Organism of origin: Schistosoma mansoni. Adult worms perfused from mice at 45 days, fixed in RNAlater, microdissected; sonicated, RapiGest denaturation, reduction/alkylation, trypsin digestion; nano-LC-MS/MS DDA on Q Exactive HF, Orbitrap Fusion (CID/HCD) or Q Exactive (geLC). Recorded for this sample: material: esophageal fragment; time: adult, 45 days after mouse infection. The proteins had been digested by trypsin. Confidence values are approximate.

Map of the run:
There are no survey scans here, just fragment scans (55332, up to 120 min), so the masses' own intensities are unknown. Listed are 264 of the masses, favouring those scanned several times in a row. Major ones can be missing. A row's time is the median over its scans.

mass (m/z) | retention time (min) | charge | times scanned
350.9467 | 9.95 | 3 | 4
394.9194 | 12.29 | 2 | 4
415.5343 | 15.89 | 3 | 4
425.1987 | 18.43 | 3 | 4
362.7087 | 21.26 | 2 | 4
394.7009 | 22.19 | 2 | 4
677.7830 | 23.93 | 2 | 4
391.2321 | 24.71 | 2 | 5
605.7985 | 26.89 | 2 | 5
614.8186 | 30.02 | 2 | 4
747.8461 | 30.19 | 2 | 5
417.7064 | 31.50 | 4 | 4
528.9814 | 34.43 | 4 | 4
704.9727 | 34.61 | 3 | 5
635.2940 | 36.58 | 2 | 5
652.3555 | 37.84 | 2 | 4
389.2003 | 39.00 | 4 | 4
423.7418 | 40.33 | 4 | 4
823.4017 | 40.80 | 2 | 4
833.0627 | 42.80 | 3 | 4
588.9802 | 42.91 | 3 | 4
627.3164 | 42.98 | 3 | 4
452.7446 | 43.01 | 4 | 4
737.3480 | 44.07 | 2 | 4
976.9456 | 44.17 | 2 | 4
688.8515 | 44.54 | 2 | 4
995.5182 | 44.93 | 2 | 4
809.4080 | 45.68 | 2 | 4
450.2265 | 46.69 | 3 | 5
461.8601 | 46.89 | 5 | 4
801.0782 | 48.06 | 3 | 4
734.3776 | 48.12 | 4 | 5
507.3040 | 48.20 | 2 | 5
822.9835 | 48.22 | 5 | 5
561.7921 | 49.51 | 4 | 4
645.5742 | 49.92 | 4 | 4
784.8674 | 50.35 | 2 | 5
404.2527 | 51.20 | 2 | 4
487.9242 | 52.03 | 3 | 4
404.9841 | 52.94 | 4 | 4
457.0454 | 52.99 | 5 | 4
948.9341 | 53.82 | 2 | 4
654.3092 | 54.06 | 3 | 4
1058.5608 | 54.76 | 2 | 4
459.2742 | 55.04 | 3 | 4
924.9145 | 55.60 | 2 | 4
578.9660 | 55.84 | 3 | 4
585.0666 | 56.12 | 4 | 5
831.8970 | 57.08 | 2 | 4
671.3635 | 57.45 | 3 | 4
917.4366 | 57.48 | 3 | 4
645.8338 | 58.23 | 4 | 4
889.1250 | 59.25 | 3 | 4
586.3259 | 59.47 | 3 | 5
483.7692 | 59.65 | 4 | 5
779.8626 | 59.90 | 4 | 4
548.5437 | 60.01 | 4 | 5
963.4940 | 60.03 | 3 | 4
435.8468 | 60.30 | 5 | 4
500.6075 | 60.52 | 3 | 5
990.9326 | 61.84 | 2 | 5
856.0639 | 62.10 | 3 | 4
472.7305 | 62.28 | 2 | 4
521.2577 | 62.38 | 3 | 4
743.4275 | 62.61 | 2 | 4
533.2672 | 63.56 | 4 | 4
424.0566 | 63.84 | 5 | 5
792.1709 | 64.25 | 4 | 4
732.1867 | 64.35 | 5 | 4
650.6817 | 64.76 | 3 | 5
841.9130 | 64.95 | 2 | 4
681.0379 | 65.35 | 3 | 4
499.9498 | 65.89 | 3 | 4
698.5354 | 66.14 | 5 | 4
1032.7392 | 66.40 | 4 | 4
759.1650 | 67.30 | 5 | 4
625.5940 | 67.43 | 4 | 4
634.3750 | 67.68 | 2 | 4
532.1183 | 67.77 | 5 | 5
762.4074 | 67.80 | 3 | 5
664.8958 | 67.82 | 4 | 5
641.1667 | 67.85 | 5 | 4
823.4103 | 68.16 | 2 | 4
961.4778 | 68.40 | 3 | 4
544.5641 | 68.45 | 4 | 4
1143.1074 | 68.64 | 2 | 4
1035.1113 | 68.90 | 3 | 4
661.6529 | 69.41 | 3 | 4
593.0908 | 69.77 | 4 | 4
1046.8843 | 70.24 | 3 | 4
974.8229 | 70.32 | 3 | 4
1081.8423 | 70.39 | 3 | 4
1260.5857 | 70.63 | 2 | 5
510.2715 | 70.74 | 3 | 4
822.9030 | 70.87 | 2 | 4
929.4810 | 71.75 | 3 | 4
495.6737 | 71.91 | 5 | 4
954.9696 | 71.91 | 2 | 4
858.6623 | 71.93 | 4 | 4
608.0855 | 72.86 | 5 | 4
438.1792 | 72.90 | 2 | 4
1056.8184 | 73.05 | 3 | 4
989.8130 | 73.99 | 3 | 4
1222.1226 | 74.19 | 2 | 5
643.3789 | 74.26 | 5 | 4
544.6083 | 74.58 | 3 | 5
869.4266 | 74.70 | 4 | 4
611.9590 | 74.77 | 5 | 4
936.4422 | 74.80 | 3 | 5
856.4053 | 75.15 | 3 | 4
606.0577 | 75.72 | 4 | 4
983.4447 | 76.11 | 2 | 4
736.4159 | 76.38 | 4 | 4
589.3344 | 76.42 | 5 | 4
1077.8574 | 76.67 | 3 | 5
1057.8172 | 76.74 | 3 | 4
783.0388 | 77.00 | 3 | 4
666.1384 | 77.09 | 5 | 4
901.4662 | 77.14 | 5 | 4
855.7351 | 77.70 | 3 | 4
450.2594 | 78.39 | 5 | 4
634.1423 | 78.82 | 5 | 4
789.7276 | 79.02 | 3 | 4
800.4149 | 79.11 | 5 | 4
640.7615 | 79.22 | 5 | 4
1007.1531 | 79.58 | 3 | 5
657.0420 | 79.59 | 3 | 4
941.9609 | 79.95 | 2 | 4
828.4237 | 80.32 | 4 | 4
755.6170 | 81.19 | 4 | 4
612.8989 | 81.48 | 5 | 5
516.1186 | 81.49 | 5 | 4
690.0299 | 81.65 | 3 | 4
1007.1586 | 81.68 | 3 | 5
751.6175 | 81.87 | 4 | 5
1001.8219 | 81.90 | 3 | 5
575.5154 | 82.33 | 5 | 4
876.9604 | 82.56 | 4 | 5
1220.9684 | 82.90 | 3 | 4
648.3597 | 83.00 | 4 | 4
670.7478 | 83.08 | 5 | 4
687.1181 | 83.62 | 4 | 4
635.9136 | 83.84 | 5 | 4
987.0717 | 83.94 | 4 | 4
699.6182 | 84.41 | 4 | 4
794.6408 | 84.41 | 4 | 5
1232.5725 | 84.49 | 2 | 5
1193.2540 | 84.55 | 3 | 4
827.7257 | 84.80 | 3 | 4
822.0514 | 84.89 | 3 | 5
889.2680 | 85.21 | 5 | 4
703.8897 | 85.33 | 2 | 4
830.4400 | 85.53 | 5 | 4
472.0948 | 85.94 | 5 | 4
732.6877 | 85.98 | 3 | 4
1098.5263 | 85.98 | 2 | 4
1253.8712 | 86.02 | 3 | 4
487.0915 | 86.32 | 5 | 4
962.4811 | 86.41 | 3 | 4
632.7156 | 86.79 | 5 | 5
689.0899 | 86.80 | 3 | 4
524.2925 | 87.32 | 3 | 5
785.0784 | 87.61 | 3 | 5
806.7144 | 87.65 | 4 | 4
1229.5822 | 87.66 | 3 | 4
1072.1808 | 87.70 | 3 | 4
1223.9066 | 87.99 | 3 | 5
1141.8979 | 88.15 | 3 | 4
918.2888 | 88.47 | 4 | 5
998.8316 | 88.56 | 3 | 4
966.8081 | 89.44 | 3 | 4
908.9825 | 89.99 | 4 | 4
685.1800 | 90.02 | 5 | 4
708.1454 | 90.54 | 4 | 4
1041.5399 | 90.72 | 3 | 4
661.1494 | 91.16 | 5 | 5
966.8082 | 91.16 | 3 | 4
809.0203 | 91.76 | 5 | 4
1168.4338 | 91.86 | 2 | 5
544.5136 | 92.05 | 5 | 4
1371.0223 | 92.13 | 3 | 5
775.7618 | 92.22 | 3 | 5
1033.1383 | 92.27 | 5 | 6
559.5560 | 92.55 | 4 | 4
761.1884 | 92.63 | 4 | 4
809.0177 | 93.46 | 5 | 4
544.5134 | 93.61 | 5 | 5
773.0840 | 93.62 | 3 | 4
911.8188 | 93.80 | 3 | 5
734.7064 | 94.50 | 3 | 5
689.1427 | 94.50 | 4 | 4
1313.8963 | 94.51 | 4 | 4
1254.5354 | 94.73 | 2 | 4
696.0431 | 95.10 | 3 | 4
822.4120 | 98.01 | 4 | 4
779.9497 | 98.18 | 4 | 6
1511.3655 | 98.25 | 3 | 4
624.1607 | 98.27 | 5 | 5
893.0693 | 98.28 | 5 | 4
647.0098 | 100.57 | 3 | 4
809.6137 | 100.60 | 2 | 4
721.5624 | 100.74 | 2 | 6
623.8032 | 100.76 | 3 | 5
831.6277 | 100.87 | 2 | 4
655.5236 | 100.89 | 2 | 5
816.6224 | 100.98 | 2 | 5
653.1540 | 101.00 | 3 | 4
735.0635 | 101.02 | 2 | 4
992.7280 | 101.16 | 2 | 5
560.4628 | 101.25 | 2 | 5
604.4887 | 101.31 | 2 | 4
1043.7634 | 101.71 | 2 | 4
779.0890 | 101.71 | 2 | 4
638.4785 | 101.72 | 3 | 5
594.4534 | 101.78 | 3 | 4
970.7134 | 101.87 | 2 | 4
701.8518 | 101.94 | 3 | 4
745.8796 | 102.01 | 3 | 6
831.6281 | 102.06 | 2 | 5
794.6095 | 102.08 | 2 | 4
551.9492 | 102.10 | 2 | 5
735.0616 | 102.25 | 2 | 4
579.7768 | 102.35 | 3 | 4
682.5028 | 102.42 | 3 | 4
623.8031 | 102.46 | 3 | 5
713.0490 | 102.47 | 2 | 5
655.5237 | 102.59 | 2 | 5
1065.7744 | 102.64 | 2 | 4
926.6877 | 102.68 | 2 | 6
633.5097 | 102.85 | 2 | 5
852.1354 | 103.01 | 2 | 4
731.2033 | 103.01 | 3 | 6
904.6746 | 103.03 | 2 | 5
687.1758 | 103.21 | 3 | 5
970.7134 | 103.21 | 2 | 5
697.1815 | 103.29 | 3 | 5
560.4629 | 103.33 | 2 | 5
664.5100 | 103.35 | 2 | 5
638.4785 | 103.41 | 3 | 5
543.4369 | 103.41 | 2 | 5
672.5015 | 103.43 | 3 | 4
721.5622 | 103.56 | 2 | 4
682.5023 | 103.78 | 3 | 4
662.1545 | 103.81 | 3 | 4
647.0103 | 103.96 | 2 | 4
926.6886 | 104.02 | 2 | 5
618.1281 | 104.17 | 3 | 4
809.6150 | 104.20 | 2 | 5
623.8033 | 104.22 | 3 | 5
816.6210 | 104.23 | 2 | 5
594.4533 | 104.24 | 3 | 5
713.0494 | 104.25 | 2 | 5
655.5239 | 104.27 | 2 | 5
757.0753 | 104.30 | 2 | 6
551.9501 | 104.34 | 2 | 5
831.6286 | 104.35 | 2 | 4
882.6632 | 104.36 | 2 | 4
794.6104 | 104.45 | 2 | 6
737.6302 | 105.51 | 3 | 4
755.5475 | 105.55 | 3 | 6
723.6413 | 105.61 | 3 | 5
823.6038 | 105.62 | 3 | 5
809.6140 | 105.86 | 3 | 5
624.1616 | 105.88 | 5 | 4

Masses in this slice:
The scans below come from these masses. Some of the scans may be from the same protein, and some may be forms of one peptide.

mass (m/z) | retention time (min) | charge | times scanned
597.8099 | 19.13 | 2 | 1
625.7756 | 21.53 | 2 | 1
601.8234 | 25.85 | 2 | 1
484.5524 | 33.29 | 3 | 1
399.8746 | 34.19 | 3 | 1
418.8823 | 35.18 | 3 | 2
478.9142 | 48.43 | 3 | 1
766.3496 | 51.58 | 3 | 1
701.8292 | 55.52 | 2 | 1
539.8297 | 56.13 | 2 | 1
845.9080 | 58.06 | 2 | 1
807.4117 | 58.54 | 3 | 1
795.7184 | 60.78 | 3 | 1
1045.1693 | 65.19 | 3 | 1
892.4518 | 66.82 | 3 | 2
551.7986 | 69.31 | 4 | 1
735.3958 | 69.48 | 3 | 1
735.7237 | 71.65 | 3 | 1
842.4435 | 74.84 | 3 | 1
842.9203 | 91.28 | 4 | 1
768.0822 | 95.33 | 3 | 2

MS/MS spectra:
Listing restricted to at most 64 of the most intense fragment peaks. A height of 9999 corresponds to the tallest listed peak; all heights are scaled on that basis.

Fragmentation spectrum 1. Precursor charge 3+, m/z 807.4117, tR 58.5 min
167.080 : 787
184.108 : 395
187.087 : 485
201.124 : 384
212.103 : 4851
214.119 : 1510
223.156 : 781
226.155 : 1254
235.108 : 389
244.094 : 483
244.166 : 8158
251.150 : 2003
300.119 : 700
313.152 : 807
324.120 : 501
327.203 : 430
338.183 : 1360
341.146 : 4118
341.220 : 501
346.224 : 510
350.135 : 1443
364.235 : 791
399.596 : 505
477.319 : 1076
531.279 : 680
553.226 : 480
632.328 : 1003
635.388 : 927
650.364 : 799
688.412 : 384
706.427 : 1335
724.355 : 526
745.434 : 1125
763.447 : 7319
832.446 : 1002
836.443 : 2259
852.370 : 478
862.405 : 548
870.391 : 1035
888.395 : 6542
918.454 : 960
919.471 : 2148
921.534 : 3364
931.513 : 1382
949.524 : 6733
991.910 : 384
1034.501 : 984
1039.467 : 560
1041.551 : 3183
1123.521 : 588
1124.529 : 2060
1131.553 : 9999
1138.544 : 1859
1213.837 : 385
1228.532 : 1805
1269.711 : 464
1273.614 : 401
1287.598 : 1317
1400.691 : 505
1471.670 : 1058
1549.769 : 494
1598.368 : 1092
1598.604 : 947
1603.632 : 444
What each peak is: 244.166 = y2 +PK, 531.279 = y5 +TAD, 632.328 = y6 +T, 832.446 = y8 +SL, 919.471 = y9 +S, 1034.501 = y10 +D, 1131.553 = y11 +P, 251.150 = b2 +HL, 364.235 = b3 +L, 477.319 = b4 +L, 635.388 = b6 +SA, 706.427 = b7 +A, 763.447 = b8 +G, 949.524 = b9 +W, 226.155 = y2-H2O, 346.224 = b3-H2O, 688.412 = b7-H2O, 745.434 = b8-H2O, 931.513 = b9-H2O, 223.156 = a2, 921.534 = a9, 184.108 = int(PN-CO), 201.124 = int(LS), 212.103 = int(PN), 244.094 = int(NE), 300.119 = int(PDS), 341.146 = int(PNE), 553.226 = int(PNEPD)
ID: HLLLSAAGWPNEPDSSLTTADPK (near certain)

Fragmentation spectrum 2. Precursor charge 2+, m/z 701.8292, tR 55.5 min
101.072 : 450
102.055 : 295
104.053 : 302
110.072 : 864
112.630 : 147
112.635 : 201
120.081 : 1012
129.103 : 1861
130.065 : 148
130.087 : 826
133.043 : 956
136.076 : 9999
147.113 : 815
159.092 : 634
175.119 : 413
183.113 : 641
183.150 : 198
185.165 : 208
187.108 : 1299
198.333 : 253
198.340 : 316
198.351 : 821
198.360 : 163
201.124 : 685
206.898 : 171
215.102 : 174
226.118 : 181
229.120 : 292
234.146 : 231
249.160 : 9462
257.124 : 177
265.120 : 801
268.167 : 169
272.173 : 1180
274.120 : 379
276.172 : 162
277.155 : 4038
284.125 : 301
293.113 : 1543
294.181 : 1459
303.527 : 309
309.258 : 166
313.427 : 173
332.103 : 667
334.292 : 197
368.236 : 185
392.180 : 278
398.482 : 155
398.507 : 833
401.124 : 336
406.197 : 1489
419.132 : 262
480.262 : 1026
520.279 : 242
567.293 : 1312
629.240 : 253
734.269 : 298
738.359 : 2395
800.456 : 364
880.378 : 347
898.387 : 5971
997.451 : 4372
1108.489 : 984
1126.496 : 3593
What each peak is: 147.113 = y1 +K, 294.181 = y2 +F, 480.262 = y3 +W, 567.293 = y4 +S, 738.359 = y6 +GN, 898.387 = y7 +C[+57.0215], 997.451 = y8 +V, 1126.496 = y9 +E, 277.155 = b2 +LY, 406.197 = b3 +E, 129.103 = y1-H2O, 130.087 = y1-NH3, 276.172 = y2-H2O, 880.378 = y7-H2O, 1108.489 = y9-H2O, 249.160 = a2, 201.124 = int(EV-CO), 229.120 = int(EV), 265.120 = int(YE-CO), 274.120 = int(SW), 293.113 = int(YE), 332.103 = int(C[+57.0215]GN), 392.180 = int(YEV), 419.132 = int(C[+57.0215]GNS), 102.055 = Imm-E, 120.081 = Imm-F, 133.043 = Imm-C(cam), 136.076 = Imm-Y, 159.092 = Imm-W
ID: LYEVC[+57.0215]GNSWFK (near certain)

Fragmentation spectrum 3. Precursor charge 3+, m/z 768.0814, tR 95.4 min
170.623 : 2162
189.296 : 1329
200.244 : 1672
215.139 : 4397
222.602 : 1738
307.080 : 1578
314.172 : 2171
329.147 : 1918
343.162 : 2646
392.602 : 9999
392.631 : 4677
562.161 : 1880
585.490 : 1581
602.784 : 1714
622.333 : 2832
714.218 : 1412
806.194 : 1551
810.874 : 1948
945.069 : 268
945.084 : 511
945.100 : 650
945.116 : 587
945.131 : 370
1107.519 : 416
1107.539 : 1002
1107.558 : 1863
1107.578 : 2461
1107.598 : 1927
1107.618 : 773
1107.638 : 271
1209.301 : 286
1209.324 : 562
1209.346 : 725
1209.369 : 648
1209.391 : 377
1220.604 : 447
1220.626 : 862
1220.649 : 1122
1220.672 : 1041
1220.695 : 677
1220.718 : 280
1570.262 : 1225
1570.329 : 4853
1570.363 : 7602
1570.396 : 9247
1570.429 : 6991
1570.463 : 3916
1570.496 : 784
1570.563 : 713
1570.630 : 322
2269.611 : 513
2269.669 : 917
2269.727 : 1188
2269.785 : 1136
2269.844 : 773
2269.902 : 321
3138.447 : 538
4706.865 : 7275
What each peak is: 622.333 = y5, 1107.578 = y9, 1220.672 = y10 +L, 314.172 = b3 +ELA, 215.139 = a2
ID: ELAVNDLLDVLDELKNYVAR (toss-up)

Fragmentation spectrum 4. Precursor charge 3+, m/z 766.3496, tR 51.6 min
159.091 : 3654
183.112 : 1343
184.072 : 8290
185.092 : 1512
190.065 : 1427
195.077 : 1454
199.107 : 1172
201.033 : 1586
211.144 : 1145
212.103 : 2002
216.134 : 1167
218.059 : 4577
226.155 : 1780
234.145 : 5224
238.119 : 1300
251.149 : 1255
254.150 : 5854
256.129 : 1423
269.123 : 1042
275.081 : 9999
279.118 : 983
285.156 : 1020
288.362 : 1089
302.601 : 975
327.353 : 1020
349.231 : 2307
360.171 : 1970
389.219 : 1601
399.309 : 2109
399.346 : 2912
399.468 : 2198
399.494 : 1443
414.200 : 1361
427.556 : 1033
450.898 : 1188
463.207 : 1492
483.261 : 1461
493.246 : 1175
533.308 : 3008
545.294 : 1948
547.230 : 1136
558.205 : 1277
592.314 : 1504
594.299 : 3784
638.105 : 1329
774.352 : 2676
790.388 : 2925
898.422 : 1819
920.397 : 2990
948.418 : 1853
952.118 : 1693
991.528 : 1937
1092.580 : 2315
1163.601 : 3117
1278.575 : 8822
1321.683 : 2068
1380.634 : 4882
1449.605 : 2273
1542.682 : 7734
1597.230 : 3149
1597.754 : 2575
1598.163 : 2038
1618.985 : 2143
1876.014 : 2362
What each peak is: 234.145 = y2 +SK, 533.308 = y4 +WI, 1278.575 = y11, 1542.682 = y13 +YT, 898.422 = y16++ +PGV, 218.059 = b2 +GC[+57.0215], 275.081 = b3 +G, 216.134 = y2-H2O, 190.065 = a2, 254.150 = int(PGV), 269.123 = int(NPG), 285.156 = int(GLN), 159.091 = Imm-W
ID: GC[+57.0215]GLNPGVYTSTSSHMDWISK (very likely)

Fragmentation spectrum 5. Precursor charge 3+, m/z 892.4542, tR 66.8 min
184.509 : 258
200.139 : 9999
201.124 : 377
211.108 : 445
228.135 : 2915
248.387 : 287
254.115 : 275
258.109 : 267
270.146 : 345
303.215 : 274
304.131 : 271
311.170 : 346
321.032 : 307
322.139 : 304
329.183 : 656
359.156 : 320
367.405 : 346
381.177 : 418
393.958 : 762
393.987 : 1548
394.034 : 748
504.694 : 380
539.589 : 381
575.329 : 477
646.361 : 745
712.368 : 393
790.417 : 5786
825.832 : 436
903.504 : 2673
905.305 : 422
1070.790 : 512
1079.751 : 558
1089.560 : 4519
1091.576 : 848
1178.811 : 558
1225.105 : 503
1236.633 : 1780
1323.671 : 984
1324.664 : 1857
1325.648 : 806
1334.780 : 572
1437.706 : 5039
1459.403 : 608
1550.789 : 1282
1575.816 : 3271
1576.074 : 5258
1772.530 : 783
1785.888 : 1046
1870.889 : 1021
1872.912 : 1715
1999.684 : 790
What each peak is: 303.215 = y2 +KR, 575.329 = y5 +GQS, 646.361 = y6 +A, 790.417 = y8 +GS, 903.504 = y9 +I, 1089.560 = y11 +GE, 1236.633 = y12 +F, 1323.671 = y13 +S, 1437.706 = y14 +N, 1550.789 = y15 +L, 228.135 = b2 +NI, 329.183 = b3 +T, 211.108 = b2-NH3, 311.170 = b3-H2O, 200.139 = a2, 201.124 = int(TV), 304.131 = int(SSF-H2O), 322.139 = int(SSF)
ID: NITSSTTVSSFLNSFGEIGSAGQSKR (very likely)

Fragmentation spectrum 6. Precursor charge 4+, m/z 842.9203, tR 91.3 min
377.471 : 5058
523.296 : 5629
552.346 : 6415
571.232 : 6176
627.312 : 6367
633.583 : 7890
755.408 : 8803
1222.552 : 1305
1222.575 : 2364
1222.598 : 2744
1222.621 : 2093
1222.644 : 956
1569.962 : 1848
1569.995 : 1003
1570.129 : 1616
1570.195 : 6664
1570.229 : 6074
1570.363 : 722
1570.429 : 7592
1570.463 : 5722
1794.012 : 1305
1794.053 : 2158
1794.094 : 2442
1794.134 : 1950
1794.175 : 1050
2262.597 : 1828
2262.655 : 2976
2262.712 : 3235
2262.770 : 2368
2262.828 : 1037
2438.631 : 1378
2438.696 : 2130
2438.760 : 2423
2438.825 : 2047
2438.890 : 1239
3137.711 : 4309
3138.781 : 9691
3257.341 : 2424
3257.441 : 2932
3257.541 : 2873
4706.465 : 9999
What each peak is: 627.312 = y5, 755.408 = y6 +K, 1222.598 = b12
ID: SGNLALSHLDDVIDSVVSEAIEYADKPPEER (toss-up)

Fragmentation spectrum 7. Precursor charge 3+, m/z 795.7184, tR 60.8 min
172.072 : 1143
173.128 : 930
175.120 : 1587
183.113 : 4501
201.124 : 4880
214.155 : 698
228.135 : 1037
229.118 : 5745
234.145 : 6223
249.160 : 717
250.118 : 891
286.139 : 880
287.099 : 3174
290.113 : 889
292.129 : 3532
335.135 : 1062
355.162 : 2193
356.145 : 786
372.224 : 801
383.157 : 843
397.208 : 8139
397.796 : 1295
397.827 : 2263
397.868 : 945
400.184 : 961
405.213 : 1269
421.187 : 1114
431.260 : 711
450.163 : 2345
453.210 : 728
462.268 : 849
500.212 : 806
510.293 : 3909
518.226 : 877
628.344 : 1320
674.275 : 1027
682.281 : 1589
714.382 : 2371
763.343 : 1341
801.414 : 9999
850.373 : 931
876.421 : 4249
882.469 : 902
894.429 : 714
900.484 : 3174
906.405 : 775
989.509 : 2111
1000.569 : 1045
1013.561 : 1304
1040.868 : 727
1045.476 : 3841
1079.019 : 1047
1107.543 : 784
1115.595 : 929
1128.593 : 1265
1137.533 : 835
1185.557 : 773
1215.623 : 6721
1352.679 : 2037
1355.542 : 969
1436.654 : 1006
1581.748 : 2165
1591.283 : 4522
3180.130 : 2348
What each peak is: 234.145 = y2 +SK, 397.208 = y3 +Y, 510.293 = y4 +L, 714.382 = y6 +GF, 801.414 = y7 +S, 900.484 = y8 +V, 1013.561 = y9 +L, 1128.593 = y10 +D, 1215.623 = y11 +S, 1352.679 = y12 +H, 1581.748 = y14 +ND, 1079.019 = y19++, 229.118 = b2 +LD, 286.139 = b3 +G, 400.184 = b4 +N, 882.469 = y8-H2O, 383.157 = b4-NH3, 674.275 = b6-NH3, 1355.542 = b12-NH3, 201.124 = a2, 172.072 = int(GN), 228.135 = int(IN), 287.099 = int(DGN), 292.129 = int(YQ), 335.135 = int(GNY), 405.213 = int(YQI), 450.163 = int(DGNY), 453.210 = int(HSDL)
ID: LDGNYQINDHSDLVSGFLYSK (near certain)

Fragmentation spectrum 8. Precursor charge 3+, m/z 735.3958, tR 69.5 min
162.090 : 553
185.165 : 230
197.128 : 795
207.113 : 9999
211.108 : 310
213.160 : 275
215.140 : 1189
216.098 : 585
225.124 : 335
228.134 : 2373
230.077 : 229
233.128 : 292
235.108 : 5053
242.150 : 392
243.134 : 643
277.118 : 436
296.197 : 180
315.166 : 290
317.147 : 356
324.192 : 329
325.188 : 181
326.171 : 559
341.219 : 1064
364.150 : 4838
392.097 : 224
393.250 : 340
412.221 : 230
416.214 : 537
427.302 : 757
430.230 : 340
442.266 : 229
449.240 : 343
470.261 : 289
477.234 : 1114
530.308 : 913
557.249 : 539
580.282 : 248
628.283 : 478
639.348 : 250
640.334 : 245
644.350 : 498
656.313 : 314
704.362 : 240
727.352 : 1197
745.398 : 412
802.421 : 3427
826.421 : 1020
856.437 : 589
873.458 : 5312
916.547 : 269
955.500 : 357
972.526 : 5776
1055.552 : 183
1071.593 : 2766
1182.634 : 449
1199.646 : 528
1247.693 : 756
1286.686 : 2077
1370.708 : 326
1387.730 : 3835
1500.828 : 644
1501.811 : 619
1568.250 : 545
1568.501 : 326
What each peak is: 393.250 = y3 +FVK, 197.128 = y3++, 530.308 = y4 +H, 644.350 = y5 +N, 745.398 = y6 +T, 802.421 = y7 +G, 873.458 = y8 +A, 972.526 = y9 +V, 1071.593 = y10 +V, 1199.646 = y11 +Q, 1286.686 = y12 +S, 1387.730 = y13 +T, 1500.828 = y14 +I, 235.108 = b2 +SF, 364.150 = b3 +E, 477.234 = b4 +I, 704.362 = b6 +VQ, 856.437 = y8-NH3, 955.500 = y9-NH3, 1182.634 = y11-NH3, 1370.708 = y13-NH3, 207.113 = a2, 449.240 = a4, 185.165 = int(IV-CO), 213.160 = int(IV), 215.140 = int(IT), 216.098 = int(SQ), 225.124 = int(EI-H2O), 228.134 = int(VQ), 242.150 = int(QI), 243.134 = int(EI), 277.118 = int(FE), 315.166 = int(SQV), 317.147 = int(TSQ), 341.219 = int(IVQ), 416.214 = int(TSQV), 430.230 = int(QITS), 442.266 = int(VQIT), 470.261 = int(EIVQ)
ID: SFEIVQITSQVVAGTNHFVK (near certain)

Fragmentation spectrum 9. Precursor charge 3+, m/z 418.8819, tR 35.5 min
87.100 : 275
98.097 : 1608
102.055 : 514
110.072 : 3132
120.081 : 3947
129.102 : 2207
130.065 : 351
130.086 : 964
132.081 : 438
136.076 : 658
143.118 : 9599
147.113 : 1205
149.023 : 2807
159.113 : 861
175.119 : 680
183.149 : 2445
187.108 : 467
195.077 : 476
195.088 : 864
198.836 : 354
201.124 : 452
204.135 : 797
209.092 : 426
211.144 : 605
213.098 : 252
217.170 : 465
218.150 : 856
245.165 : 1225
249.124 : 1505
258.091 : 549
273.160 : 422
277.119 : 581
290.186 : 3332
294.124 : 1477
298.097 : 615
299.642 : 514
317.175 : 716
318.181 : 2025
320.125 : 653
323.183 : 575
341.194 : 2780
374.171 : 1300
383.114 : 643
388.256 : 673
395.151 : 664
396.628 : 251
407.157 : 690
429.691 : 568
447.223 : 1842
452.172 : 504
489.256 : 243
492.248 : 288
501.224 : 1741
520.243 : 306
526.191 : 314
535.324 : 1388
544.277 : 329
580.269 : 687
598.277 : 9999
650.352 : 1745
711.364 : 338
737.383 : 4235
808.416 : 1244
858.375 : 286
What each peak is: 147.113 = y1 +K, 204.135 = y2 +G, 341.194 = y3 +H, 501.224 = y4 +C[+57.0215], 598.277 = y5 +P, 299.642 = y5++, 711.364 = y6 +L, 808.416 = y7 +P, 318.181 = b2 +[+57.0215]-IF, 447.223 = b3 +E, 544.277 = b4 +P, 129.102 = y1-H2O, 130.086 = y1-NH3, 187.108 = y2-NH3, 323.183 = y3-H2O, 143.118 = a1, 290.186 = a2, 183.149 = int(PL-CO), 195.088 = int(HG), 211.144 = int(PL), 249.124 = int(FE-CO), 258.091 = int(PC[+57.0215]), 277.119 = int(FE), 298.097 = int(C[+57.0215]H), 374.171 = int(FEP), 395.151 = int(PC[+57.0215]H), 452.172 = int(PC[+57.0215]HG), 102.055 = Imm-E, 110.072 = Imm-H, 120.081 = Imm-F
ID: [+57.0215]-IFEPLPC[+57.0215]HGK (likely)

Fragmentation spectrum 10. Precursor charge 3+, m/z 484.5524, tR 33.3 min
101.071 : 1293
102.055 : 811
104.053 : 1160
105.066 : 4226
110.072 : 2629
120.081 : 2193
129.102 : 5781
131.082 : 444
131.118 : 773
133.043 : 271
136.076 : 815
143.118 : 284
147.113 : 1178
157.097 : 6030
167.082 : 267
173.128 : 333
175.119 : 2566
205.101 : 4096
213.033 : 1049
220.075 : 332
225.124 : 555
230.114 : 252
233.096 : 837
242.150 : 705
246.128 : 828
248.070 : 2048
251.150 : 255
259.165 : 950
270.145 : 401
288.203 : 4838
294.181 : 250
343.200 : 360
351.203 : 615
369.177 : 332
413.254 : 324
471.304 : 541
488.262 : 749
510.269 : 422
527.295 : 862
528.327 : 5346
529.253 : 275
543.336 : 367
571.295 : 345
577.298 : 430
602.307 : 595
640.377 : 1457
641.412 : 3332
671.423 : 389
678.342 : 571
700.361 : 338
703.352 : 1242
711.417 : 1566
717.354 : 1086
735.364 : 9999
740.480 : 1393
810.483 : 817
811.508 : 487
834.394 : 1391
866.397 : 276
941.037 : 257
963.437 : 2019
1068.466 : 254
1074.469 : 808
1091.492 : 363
What each peak is: 147.113 = y1 +K, 294.181 = y2 +F, 351.203 = y3 +G, 488.262 = y4 +H, 602.307 = y5 +N, 703.352 = y6 +T, 834.394 = y7 +M, 963.437 = y8 +E, 1091.492 = y9 +Q, 248.070 = b2 +SC[+57.0215], 129.102 = y1-H2O, 1074.469 = y9-NH3, 220.075 = a2, 101.071 = Imm-Q, 102.055 = Imm-E, 104.053 = Imm-M, 110.072 = Imm-H, 120.081 = Imm-F, 133.043 = Imm-C(cam)
ID: SC[+57.0215]IQEMTNHGFK (near certain)
Likely co-fragmented peptide: KANVNLAVLGAKPR (3+, m/z 484.30): 175.119 = y1, 413.254 = b4, 471.304 = y4, 527.295 = b5, 528.327 = y5, 640.377 = b6, 641.412 = y6, 711.417 = b7, 740.480 = y7, 810.483 = b8

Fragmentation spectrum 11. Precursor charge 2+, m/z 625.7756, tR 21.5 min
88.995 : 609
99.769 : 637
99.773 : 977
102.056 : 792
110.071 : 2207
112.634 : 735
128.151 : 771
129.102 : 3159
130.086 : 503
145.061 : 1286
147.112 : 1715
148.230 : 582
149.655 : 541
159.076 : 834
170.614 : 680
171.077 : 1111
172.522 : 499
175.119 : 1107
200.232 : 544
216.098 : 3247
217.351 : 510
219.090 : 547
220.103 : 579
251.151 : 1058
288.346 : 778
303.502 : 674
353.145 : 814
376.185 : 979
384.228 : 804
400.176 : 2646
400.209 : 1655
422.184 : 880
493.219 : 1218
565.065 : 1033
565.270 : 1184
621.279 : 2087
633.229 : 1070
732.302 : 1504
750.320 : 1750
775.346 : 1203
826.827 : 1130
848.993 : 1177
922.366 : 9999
What each peak is: 175.119 = y1 +R, 422.184 = y3 +SC[+57.0215], 493.219 = y4 +A, 621.279 = y5 +Q, 750.320 = y6 +E, 922.366 = y8 +GD, 145.061 = b2 +SG, 216.098 = b3 +A, 732.302 = y6-H2O, 102.056 = Imm-E
ID: SGALGDEQASC[+57.0215]R (near certain)

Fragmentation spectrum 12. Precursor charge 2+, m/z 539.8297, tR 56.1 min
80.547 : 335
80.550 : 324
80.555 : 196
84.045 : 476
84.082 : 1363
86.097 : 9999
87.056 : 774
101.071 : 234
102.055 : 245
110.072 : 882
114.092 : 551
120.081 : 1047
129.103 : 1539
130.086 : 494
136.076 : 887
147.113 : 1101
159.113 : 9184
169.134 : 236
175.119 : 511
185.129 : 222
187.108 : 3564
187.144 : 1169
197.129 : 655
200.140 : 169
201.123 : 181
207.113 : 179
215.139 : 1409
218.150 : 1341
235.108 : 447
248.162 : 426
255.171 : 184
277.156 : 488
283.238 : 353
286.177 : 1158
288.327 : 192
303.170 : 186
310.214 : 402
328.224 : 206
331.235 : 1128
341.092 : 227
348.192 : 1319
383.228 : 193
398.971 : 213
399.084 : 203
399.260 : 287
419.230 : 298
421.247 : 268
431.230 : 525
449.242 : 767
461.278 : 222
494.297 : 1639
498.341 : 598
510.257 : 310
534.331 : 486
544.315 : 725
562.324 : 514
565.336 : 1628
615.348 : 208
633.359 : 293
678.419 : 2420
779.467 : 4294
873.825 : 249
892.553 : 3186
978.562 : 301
What each peak is: 147.113 = y1 +K, 218.150 = y2 +A, 331.235 = y3 +L, 494.297 = y4 +Y, 565.336 = y5 +A, 678.419 = y6 +L, 779.467 = y7 +T, 892.553 = y8 +I, 187.108 = b2 +SV, 129.103 = y1-H2O, 130.086 = y1-NH3, 200.140 = y2-H2O, 201.123 = y2-NH3, 383.228 = b4-H2O, 159.113 = a2, 185.129 = int(LA), 187.144 = int(IT-CO), 197.129 = int(IT-H2O), 207.113 = int(AY-CO), 215.139 = int(IT), 235.108 = int(AY), 277.156 = int(YL), 286.177 = int(TLA), 310.214 = int(ITL-H2O), 328.224 = int(ITL), 348.192 = int(LAY), 399.260 = int(ITLA), 419.230 = int(AYLA), 449.242 = int(TLAY), 461.278 = int(LAYL), 84.082 = Imm-K-NH3, 86.097 = Imm-L/I, 136.076 = Imm-Y
ID: SVITLAYLAK (near certain)

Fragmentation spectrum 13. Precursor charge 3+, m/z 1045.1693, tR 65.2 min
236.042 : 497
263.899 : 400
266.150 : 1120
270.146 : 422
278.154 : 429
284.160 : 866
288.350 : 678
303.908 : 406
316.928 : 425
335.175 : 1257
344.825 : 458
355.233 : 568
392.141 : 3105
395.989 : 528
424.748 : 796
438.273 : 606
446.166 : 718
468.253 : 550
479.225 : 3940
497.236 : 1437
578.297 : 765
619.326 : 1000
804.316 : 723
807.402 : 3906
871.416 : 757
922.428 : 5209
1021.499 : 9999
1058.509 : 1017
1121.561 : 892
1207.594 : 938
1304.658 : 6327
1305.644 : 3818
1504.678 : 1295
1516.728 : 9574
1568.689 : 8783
What each peak is: 278.154 = y2 +MK, 335.175 = y3 +G, 619.326 = y6 +GQV, 807.402 = y8 +ST, 922.428 = y9 +D, 1021.499 = y10 +V, 1207.594 = y12 +SV, 1304.658 = y13 +P, 1516.728 = y15 +PD, 1058.509 = b11, 270.146 = b3-H2O, 266.150 = int(PSV-H2O), 284.160 = int(PSV), 446.166 = int(WGSD)
ID: LSSSPNSGTNLWGSDLPDPSVVDSTGQVGMK isolated at M+1 (very likely)

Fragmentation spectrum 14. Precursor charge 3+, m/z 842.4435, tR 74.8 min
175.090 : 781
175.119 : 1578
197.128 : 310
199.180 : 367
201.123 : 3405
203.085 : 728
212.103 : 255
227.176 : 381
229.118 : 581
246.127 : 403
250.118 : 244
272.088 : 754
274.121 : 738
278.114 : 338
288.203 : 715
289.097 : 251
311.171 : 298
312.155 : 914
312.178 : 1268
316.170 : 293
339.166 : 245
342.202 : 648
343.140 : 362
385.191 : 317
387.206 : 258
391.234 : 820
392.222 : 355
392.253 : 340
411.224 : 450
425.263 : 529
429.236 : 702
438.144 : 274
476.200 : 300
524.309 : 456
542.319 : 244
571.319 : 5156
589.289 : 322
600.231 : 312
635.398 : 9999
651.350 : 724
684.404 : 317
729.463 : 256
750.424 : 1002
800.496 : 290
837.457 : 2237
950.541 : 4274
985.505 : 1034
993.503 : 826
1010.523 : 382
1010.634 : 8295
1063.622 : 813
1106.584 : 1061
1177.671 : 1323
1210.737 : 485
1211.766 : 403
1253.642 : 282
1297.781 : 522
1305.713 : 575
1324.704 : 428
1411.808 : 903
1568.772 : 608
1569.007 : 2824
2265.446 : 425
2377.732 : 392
What each peak is: 175.119 = y1 +R, 312.178 = y2 +H, 425.263 = y3 +I, 635.398 = y5 +PL, 750.424 = y6 +D, 837.457 = y7 +S, 950.541 = y8 +L, 1063.622 = y9 +I, 1177.671 = y10 +N, 201.123 = b2 +TV, 429.236 = b4 +LD, 542.319 = b5 +L, 411.224 = b4-H2O, 524.309 = b5-H2O, 199.180 = int(LI-CO), 227.176 = int(LI), 229.118 = int(LD), 250.118 = int(NY-CO), 278.114 = int(NY), 289.097 = int(C[+57.0215]Q), 342.202 = int(LDL), 438.144 = int(NYC[+57.0215])
ID: TVLDLINYC[+57.0215]QQNILSDPLIHR (near certain)

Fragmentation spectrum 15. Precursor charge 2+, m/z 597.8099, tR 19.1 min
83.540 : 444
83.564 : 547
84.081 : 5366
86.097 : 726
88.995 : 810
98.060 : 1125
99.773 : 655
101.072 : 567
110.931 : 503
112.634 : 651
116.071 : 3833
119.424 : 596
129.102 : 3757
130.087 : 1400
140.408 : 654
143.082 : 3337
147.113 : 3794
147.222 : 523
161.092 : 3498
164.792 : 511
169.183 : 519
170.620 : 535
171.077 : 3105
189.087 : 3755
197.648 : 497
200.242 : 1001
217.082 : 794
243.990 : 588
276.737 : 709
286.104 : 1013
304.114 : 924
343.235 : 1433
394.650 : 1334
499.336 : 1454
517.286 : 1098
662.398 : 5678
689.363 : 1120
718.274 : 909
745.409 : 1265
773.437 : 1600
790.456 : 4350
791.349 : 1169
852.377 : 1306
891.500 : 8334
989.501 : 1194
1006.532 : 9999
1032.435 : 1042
What each peak is: 147.113 = y1 +K, 343.235 = y3 +PV, 499.336 = y4 +R, 662.398 = y5 +Y, 790.456 = y6 +Q, 891.500 = y7 +T, 1006.532 = y8 +D, 189.087 = b2 +ST, 304.114 = b3 +D, 852.377 = b7, 129.102 = y1-H2O, 130.087 = y1-NH3, 773.437 = y6-NH3, 989.501 = y8-NH3, 171.077 = b2-H2O, 286.104 = b3-H2O, 161.092 = a2, 217.082 = int(TD), 84.081 = Imm-K-NH3, 101.072 = Imm-Q
ID: STDTQYRPVK (near certain)

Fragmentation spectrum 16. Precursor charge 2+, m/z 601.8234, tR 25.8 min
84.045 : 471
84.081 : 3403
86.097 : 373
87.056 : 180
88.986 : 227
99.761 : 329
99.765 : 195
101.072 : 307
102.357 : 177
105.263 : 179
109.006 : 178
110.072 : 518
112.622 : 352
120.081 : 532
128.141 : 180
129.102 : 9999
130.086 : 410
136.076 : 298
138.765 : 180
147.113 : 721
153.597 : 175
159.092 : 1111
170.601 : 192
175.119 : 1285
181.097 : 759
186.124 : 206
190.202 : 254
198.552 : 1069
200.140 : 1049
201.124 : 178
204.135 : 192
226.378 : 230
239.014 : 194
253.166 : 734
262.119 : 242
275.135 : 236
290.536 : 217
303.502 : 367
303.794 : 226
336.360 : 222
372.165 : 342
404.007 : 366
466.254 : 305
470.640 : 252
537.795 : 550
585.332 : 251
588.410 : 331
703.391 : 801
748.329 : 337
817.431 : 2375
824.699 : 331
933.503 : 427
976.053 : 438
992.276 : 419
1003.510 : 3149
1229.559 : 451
What each peak is: 147.113 = y1 +K, 703.391 = y6, 817.431 = y7 +N, 1003.510 = y8 +W, 200.140 = b2 +AK, 129.102 = y1-H2O, 130.086 = y1-NH3, 372.165 = int(WNA), 84.081 = Imm-K-NH3, 87.056 = Imm-N, 159.092 = Imm-W
ID: AKWNAWNGKK (likely)

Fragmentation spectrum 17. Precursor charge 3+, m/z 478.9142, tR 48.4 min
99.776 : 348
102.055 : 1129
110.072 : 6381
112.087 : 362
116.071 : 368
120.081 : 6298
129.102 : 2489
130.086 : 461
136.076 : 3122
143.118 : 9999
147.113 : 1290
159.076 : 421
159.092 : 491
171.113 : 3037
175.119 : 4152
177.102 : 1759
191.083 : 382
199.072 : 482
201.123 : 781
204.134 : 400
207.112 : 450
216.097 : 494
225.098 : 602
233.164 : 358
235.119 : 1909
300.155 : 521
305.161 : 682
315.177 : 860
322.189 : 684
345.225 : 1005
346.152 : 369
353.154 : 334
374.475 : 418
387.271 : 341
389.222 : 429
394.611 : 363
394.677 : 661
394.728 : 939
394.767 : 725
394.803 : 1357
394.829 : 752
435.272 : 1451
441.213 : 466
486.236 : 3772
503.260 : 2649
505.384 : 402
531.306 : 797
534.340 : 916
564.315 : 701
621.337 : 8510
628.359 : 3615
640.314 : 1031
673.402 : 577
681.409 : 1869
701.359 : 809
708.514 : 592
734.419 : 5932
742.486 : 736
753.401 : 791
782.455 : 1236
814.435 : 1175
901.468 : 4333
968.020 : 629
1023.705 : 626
What each peak is: 175.119 = y1 +R, 345.225 = y3 +AV, 531.306 = y4 +W, 628.359 = y5 +P, 814.435 = y6 +W, 901.468 = y7 +S, 171.113 = b2 +AV, 300.155 = b3 +E, 143.118 = a2, 102.055 = Imm-E, 110.072 = Imm-H, 112.087 = Imm-R-NH3, 159.092 = Imm-W
ID: AVEPHSWPWAVR (near certain)

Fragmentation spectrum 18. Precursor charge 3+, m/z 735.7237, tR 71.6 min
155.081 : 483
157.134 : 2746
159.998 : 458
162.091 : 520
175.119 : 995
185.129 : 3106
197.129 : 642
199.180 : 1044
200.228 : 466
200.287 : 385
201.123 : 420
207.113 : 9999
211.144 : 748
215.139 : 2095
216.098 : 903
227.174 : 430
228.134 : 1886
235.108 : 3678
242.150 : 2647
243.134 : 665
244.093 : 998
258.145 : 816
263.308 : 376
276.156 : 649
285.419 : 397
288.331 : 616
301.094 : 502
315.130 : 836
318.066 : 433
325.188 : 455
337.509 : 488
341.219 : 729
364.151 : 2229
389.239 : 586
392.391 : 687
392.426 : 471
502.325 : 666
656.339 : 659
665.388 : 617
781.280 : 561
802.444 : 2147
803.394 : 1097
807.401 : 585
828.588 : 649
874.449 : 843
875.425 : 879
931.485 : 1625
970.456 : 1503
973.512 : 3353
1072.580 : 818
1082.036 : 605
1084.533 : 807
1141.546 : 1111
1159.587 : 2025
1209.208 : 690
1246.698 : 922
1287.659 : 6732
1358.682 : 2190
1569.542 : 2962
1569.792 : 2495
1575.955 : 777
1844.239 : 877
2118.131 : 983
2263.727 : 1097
Relative to scan 8, the neutral mass is about 0.98 Da heavier. The peaks in common include that scan's b2, b3 and y3++. Moved by the same mass: that scan's y7 to 803.394, y8 to 874.449, y9 to 973.512, y10 to 1072.580, y12 to 1287.659.
What each peak is: 197.129 = y3++ +FVK, 803.394 = y7, 874.449 = y8 +A, 973.512 = y9 +V, 1072.580 = y10 +V, 1287.659 = y12 +SQ, 2118.131 = y19, 235.108 = b2 +SF, 364.151 = b3 +E, 207.113 = a2, 228.134 = int(VAG), 341.219 = int(IVQ)
ID: SFEIVQITSQVVAGTN[+0.9840]HFVK (likely)

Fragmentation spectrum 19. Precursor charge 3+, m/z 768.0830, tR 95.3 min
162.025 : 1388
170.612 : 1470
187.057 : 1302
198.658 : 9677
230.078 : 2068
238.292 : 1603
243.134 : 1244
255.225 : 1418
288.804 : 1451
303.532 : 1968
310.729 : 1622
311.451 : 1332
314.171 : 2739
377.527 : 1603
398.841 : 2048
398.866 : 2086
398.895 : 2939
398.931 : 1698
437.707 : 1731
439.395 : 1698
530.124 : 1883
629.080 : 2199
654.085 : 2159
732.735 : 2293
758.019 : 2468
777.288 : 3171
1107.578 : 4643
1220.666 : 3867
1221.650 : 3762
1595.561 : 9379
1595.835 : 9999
What each peak is: 1107.578 = y9, 1220.666 = y10 +L, 243.134 = b2 +EL, 314.171 = b3 +A
ID: ELAVNDLLDVLDELKNYVAR (toss-up)

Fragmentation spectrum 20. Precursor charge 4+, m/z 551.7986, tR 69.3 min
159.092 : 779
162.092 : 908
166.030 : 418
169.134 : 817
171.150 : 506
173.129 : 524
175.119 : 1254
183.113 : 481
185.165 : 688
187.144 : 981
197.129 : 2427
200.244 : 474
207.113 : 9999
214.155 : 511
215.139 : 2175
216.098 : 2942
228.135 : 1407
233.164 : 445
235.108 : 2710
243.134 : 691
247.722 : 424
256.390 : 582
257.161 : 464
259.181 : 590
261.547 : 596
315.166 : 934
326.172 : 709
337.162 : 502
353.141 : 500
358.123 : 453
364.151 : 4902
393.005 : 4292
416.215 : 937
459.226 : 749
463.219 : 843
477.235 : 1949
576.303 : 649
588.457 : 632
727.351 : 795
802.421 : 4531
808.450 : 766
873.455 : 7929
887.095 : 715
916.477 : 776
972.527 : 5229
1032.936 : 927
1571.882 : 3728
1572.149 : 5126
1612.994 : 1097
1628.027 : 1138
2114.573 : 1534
The same neutral mass as scan 8, in a different charge state and at about the same time. Shared peaks include scan 8's b2, b3, b4, y3++, y7, y8 and y9.
What each peak is: 197.129 = y3++ +FVK, 802.421 = y7, 873.455 = y8 +A, 972.527 = y9 +V, 235.108 = b2 +SF, 364.151 = b3 +E, 477.235 = b4 +I, 576.303 = b5 +V, 459.226 = b4-H2O, 207.113 = a2, 187.144 = int(IT-CO), 215.139 = int(IT), 216.098 = int(SQ), 228.135 = int(VQ), 243.134 = int(EI), 315.166 = int(SQV), 416.215 = int(TSQV)
ID: SFEIVQITSQVVAGTNHFVK (very likely)

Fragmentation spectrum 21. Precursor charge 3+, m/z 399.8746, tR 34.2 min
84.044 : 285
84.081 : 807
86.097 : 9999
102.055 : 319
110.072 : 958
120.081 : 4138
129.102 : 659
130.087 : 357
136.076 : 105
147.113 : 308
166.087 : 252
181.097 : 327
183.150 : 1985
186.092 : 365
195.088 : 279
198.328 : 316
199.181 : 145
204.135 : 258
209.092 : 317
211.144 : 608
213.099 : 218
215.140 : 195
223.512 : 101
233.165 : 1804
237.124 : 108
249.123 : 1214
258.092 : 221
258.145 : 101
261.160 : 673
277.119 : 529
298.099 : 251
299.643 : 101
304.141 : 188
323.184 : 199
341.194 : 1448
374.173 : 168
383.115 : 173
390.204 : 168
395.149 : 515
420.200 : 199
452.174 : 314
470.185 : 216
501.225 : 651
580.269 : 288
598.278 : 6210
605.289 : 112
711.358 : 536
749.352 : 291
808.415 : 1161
What each peak is: 147.113 = y1 +K, 204.135 = y2 +G, 341.194 = y3 +H, 501.225 = y4 +C[+57.0215], 598.278 = y5 +P, 299.643 = y5++, 711.358 = y6 +L, 808.415 = y7 +P, 261.160 = b2 +IF, 390.204 = b3 +E, 129.102 = y1-H2O, 130.087 = y1-NH3, 323.184 = y3-H2O, 233.165 = a2, 183.150 = int(PL-CO), 195.088 = int(HG), 211.144 = int(PL), 249.123 = int(FE-CO), 258.092 = int(PC[+57.0215]), 277.119 = int(FE), 298.099 = int(C[+57.0215]H), 374.173 = int(FEP), 395.149 = int(PC[+57.0215]H), 452.174 = int(PC[+57.0215]HG), 605.289 = int(PLPC[+57.0215]H), 84.044 = Imm-E-H2O, 84.081 = Imm-K-NH3, 86.097 = Imm-L/I, 102.055 = Imm-E, 110.072 = Imm-H, 120.081 = Imm-F
ID: IFEPLPC[+57.0215]HGK (near certain)

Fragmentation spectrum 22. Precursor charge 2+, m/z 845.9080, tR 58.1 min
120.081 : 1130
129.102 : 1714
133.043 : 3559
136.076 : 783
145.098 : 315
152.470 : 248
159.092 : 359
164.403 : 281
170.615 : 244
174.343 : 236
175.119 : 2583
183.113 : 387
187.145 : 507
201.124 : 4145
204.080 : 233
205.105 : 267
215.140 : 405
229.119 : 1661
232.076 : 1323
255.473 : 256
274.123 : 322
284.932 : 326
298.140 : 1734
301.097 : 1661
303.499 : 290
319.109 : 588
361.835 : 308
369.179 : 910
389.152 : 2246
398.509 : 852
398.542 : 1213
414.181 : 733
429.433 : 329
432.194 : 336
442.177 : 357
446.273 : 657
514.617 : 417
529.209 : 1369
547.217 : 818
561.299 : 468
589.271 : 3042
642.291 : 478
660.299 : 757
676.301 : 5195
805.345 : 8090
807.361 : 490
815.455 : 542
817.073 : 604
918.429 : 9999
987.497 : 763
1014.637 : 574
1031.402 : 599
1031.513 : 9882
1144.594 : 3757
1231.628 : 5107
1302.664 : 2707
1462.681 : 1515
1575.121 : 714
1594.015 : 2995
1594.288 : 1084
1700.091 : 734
What each peak is: 175.119 = y1 +R, 589.271 = y5, 676.301 = y6 +S, 805.345 = y7 +E, 918.429 = y8 +L, 1031.513 = y9 +L, 1144.594 = y10 +L, 1231.628 = y11 +S, 1302.664 = y12 +A, 229.119 = b2 +DI, 389.152 = b3 +C[+57.0215], 547.217 = b5 +AS, 660.299 = b6 +L, 442.177 = b4-H2O, 529.209 = b5-H2O, 642.291 = b6-H2O, 201.124 = a2, 204.080 = int(C[+57.0215]A-CO), 232.076 = int(C[+57.0215]A), 274.123 = int(IC[+57.0215]), 301.097 = int(C[+57.0215]AS-H2O), 319.109 = int(C[+57.0215]AS), 432.194 = int(IC[+57.0215]AS), 133.043 = Imm-C(cam)
ID: DIC[+57.0215]ASLLLESGNNER (near certain)

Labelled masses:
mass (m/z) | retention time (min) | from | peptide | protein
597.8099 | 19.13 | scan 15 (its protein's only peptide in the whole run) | STDTQYRPVK | Galactokinase (A0A3Q0KI55) (rests on one peptide)
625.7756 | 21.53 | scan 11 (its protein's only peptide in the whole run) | SGALGDEQASC[+57.0215]R | Transmembrane protein (A0AA82MZ70) (rests on one peptide)
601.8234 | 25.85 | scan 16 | AKWNAWNGKK (uncertain) | ACB domain-containing protein (A0A5K4F4D1), if the peptide is right
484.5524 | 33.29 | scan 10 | SC[+57.0215]IQEMTNHGFK | Striatin, putative (A0A3Q0KRZ7)
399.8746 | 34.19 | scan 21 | IFEPLPC[+57.0215]HGK | Cys
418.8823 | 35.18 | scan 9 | [+57.0215]-IFEPLPC[+57.0215]HGK (uncertain) | Cys, if the peptide is right
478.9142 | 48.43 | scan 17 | AVEPHSWPWAVR | SP2
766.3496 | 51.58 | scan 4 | GC[+57.0215]GLNPGVYTSTSSHMDWISK | SP2
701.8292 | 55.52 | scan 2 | LYEVC[+57.0215]GNSWFK | Dopamine N-acetyltransferase-like (G4LYW8)
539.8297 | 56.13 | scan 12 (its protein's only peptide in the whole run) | SVITLAYLAK | Regulator of microtubule dynamics protein 1 (A0A5K4FBS6) (rests on one peptide)
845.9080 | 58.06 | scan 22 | DIC[+57.0215]ASLLLESGNNER | Dopamine N-acetyltransferase-like (G4LYW8)
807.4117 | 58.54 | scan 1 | HLLLSAAGWPNEPDSSLTTADPK | Striatin, putative (A0A3Q0KRZ7)
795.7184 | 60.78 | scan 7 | LDGNYQINDHSDLVSGFLYSK | Dopamine N-acetyltransferase-like (G4LYW8)
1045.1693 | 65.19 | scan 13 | LSSSPNSGTNLWGSDLPDPSVVDSTGQVGMK isolated at M+1 | Striatin, putative (A0A3Q0KRZ7)
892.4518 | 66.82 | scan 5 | NITSSTTVSSFLNSFGEIGSAGQSKR | Striatin, putative (A0A3Q0KRZ7)
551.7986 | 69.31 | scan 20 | SFEIVQITSQVVAGTNHFVK | Cys
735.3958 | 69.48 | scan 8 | SFEIVQITSQVVAGTNHFVK | Cys
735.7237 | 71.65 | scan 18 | SFEIVQITSQVVAGTN[+0.9840]HFVK (uncertain) | Cys, if the peptide is right
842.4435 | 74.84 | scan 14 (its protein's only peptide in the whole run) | TVLDLINYC[+57.0215]QQNILSDPLIHR | G protein gamma domain-containing protein (A0A146MII8) (rests on one peptide)
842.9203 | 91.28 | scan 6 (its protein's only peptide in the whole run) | SGNLALSHLDDVIDSVVSEAIEYADKPPEER (uncertain) | Nuclear receptor coactivator 2 (NCoA-2) (Transcriptional intermediary factor 2) (XTIF2), putative (A0A3Q0KR07), if the peptide is right (rests on one peptide)
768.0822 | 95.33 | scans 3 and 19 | ELAVNDLLDVLDELKNYVAR (uncertain) | Dopamine N-acetyltransferase-like (G4LYW8), if the peptide is right

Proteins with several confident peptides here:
- Scans 1, 5, 10 and 13: 4 peptides of Striatin, putative (A0A3Q0KRZ7). These scans cover residues 194-216, 333-358, 418-448 and 890-901 of its 934 residues.
- Scans 2, 7 and 22: 3 peptides of Dopamine N-acetyltransferase-like (G4LYW8). These scans cover residues 43-63, 166-180 and 253-263 of its 280 residues. Scans 3 and 19 may belong here too.
- Scans 4 and 17: 2 peptides of Serine protease 2 (SP2, V5UMR3). These scans cover residues 206-217 and 474-494 of its 501 residues.
- Scans 8, 20 and 21: 2 peptides of Cysteine protease inhibitor (Cys, Q7YW72). These scans cover residues 40-59 and 72-81 of its 101 residues. Scans 9 and 18 may belong here too.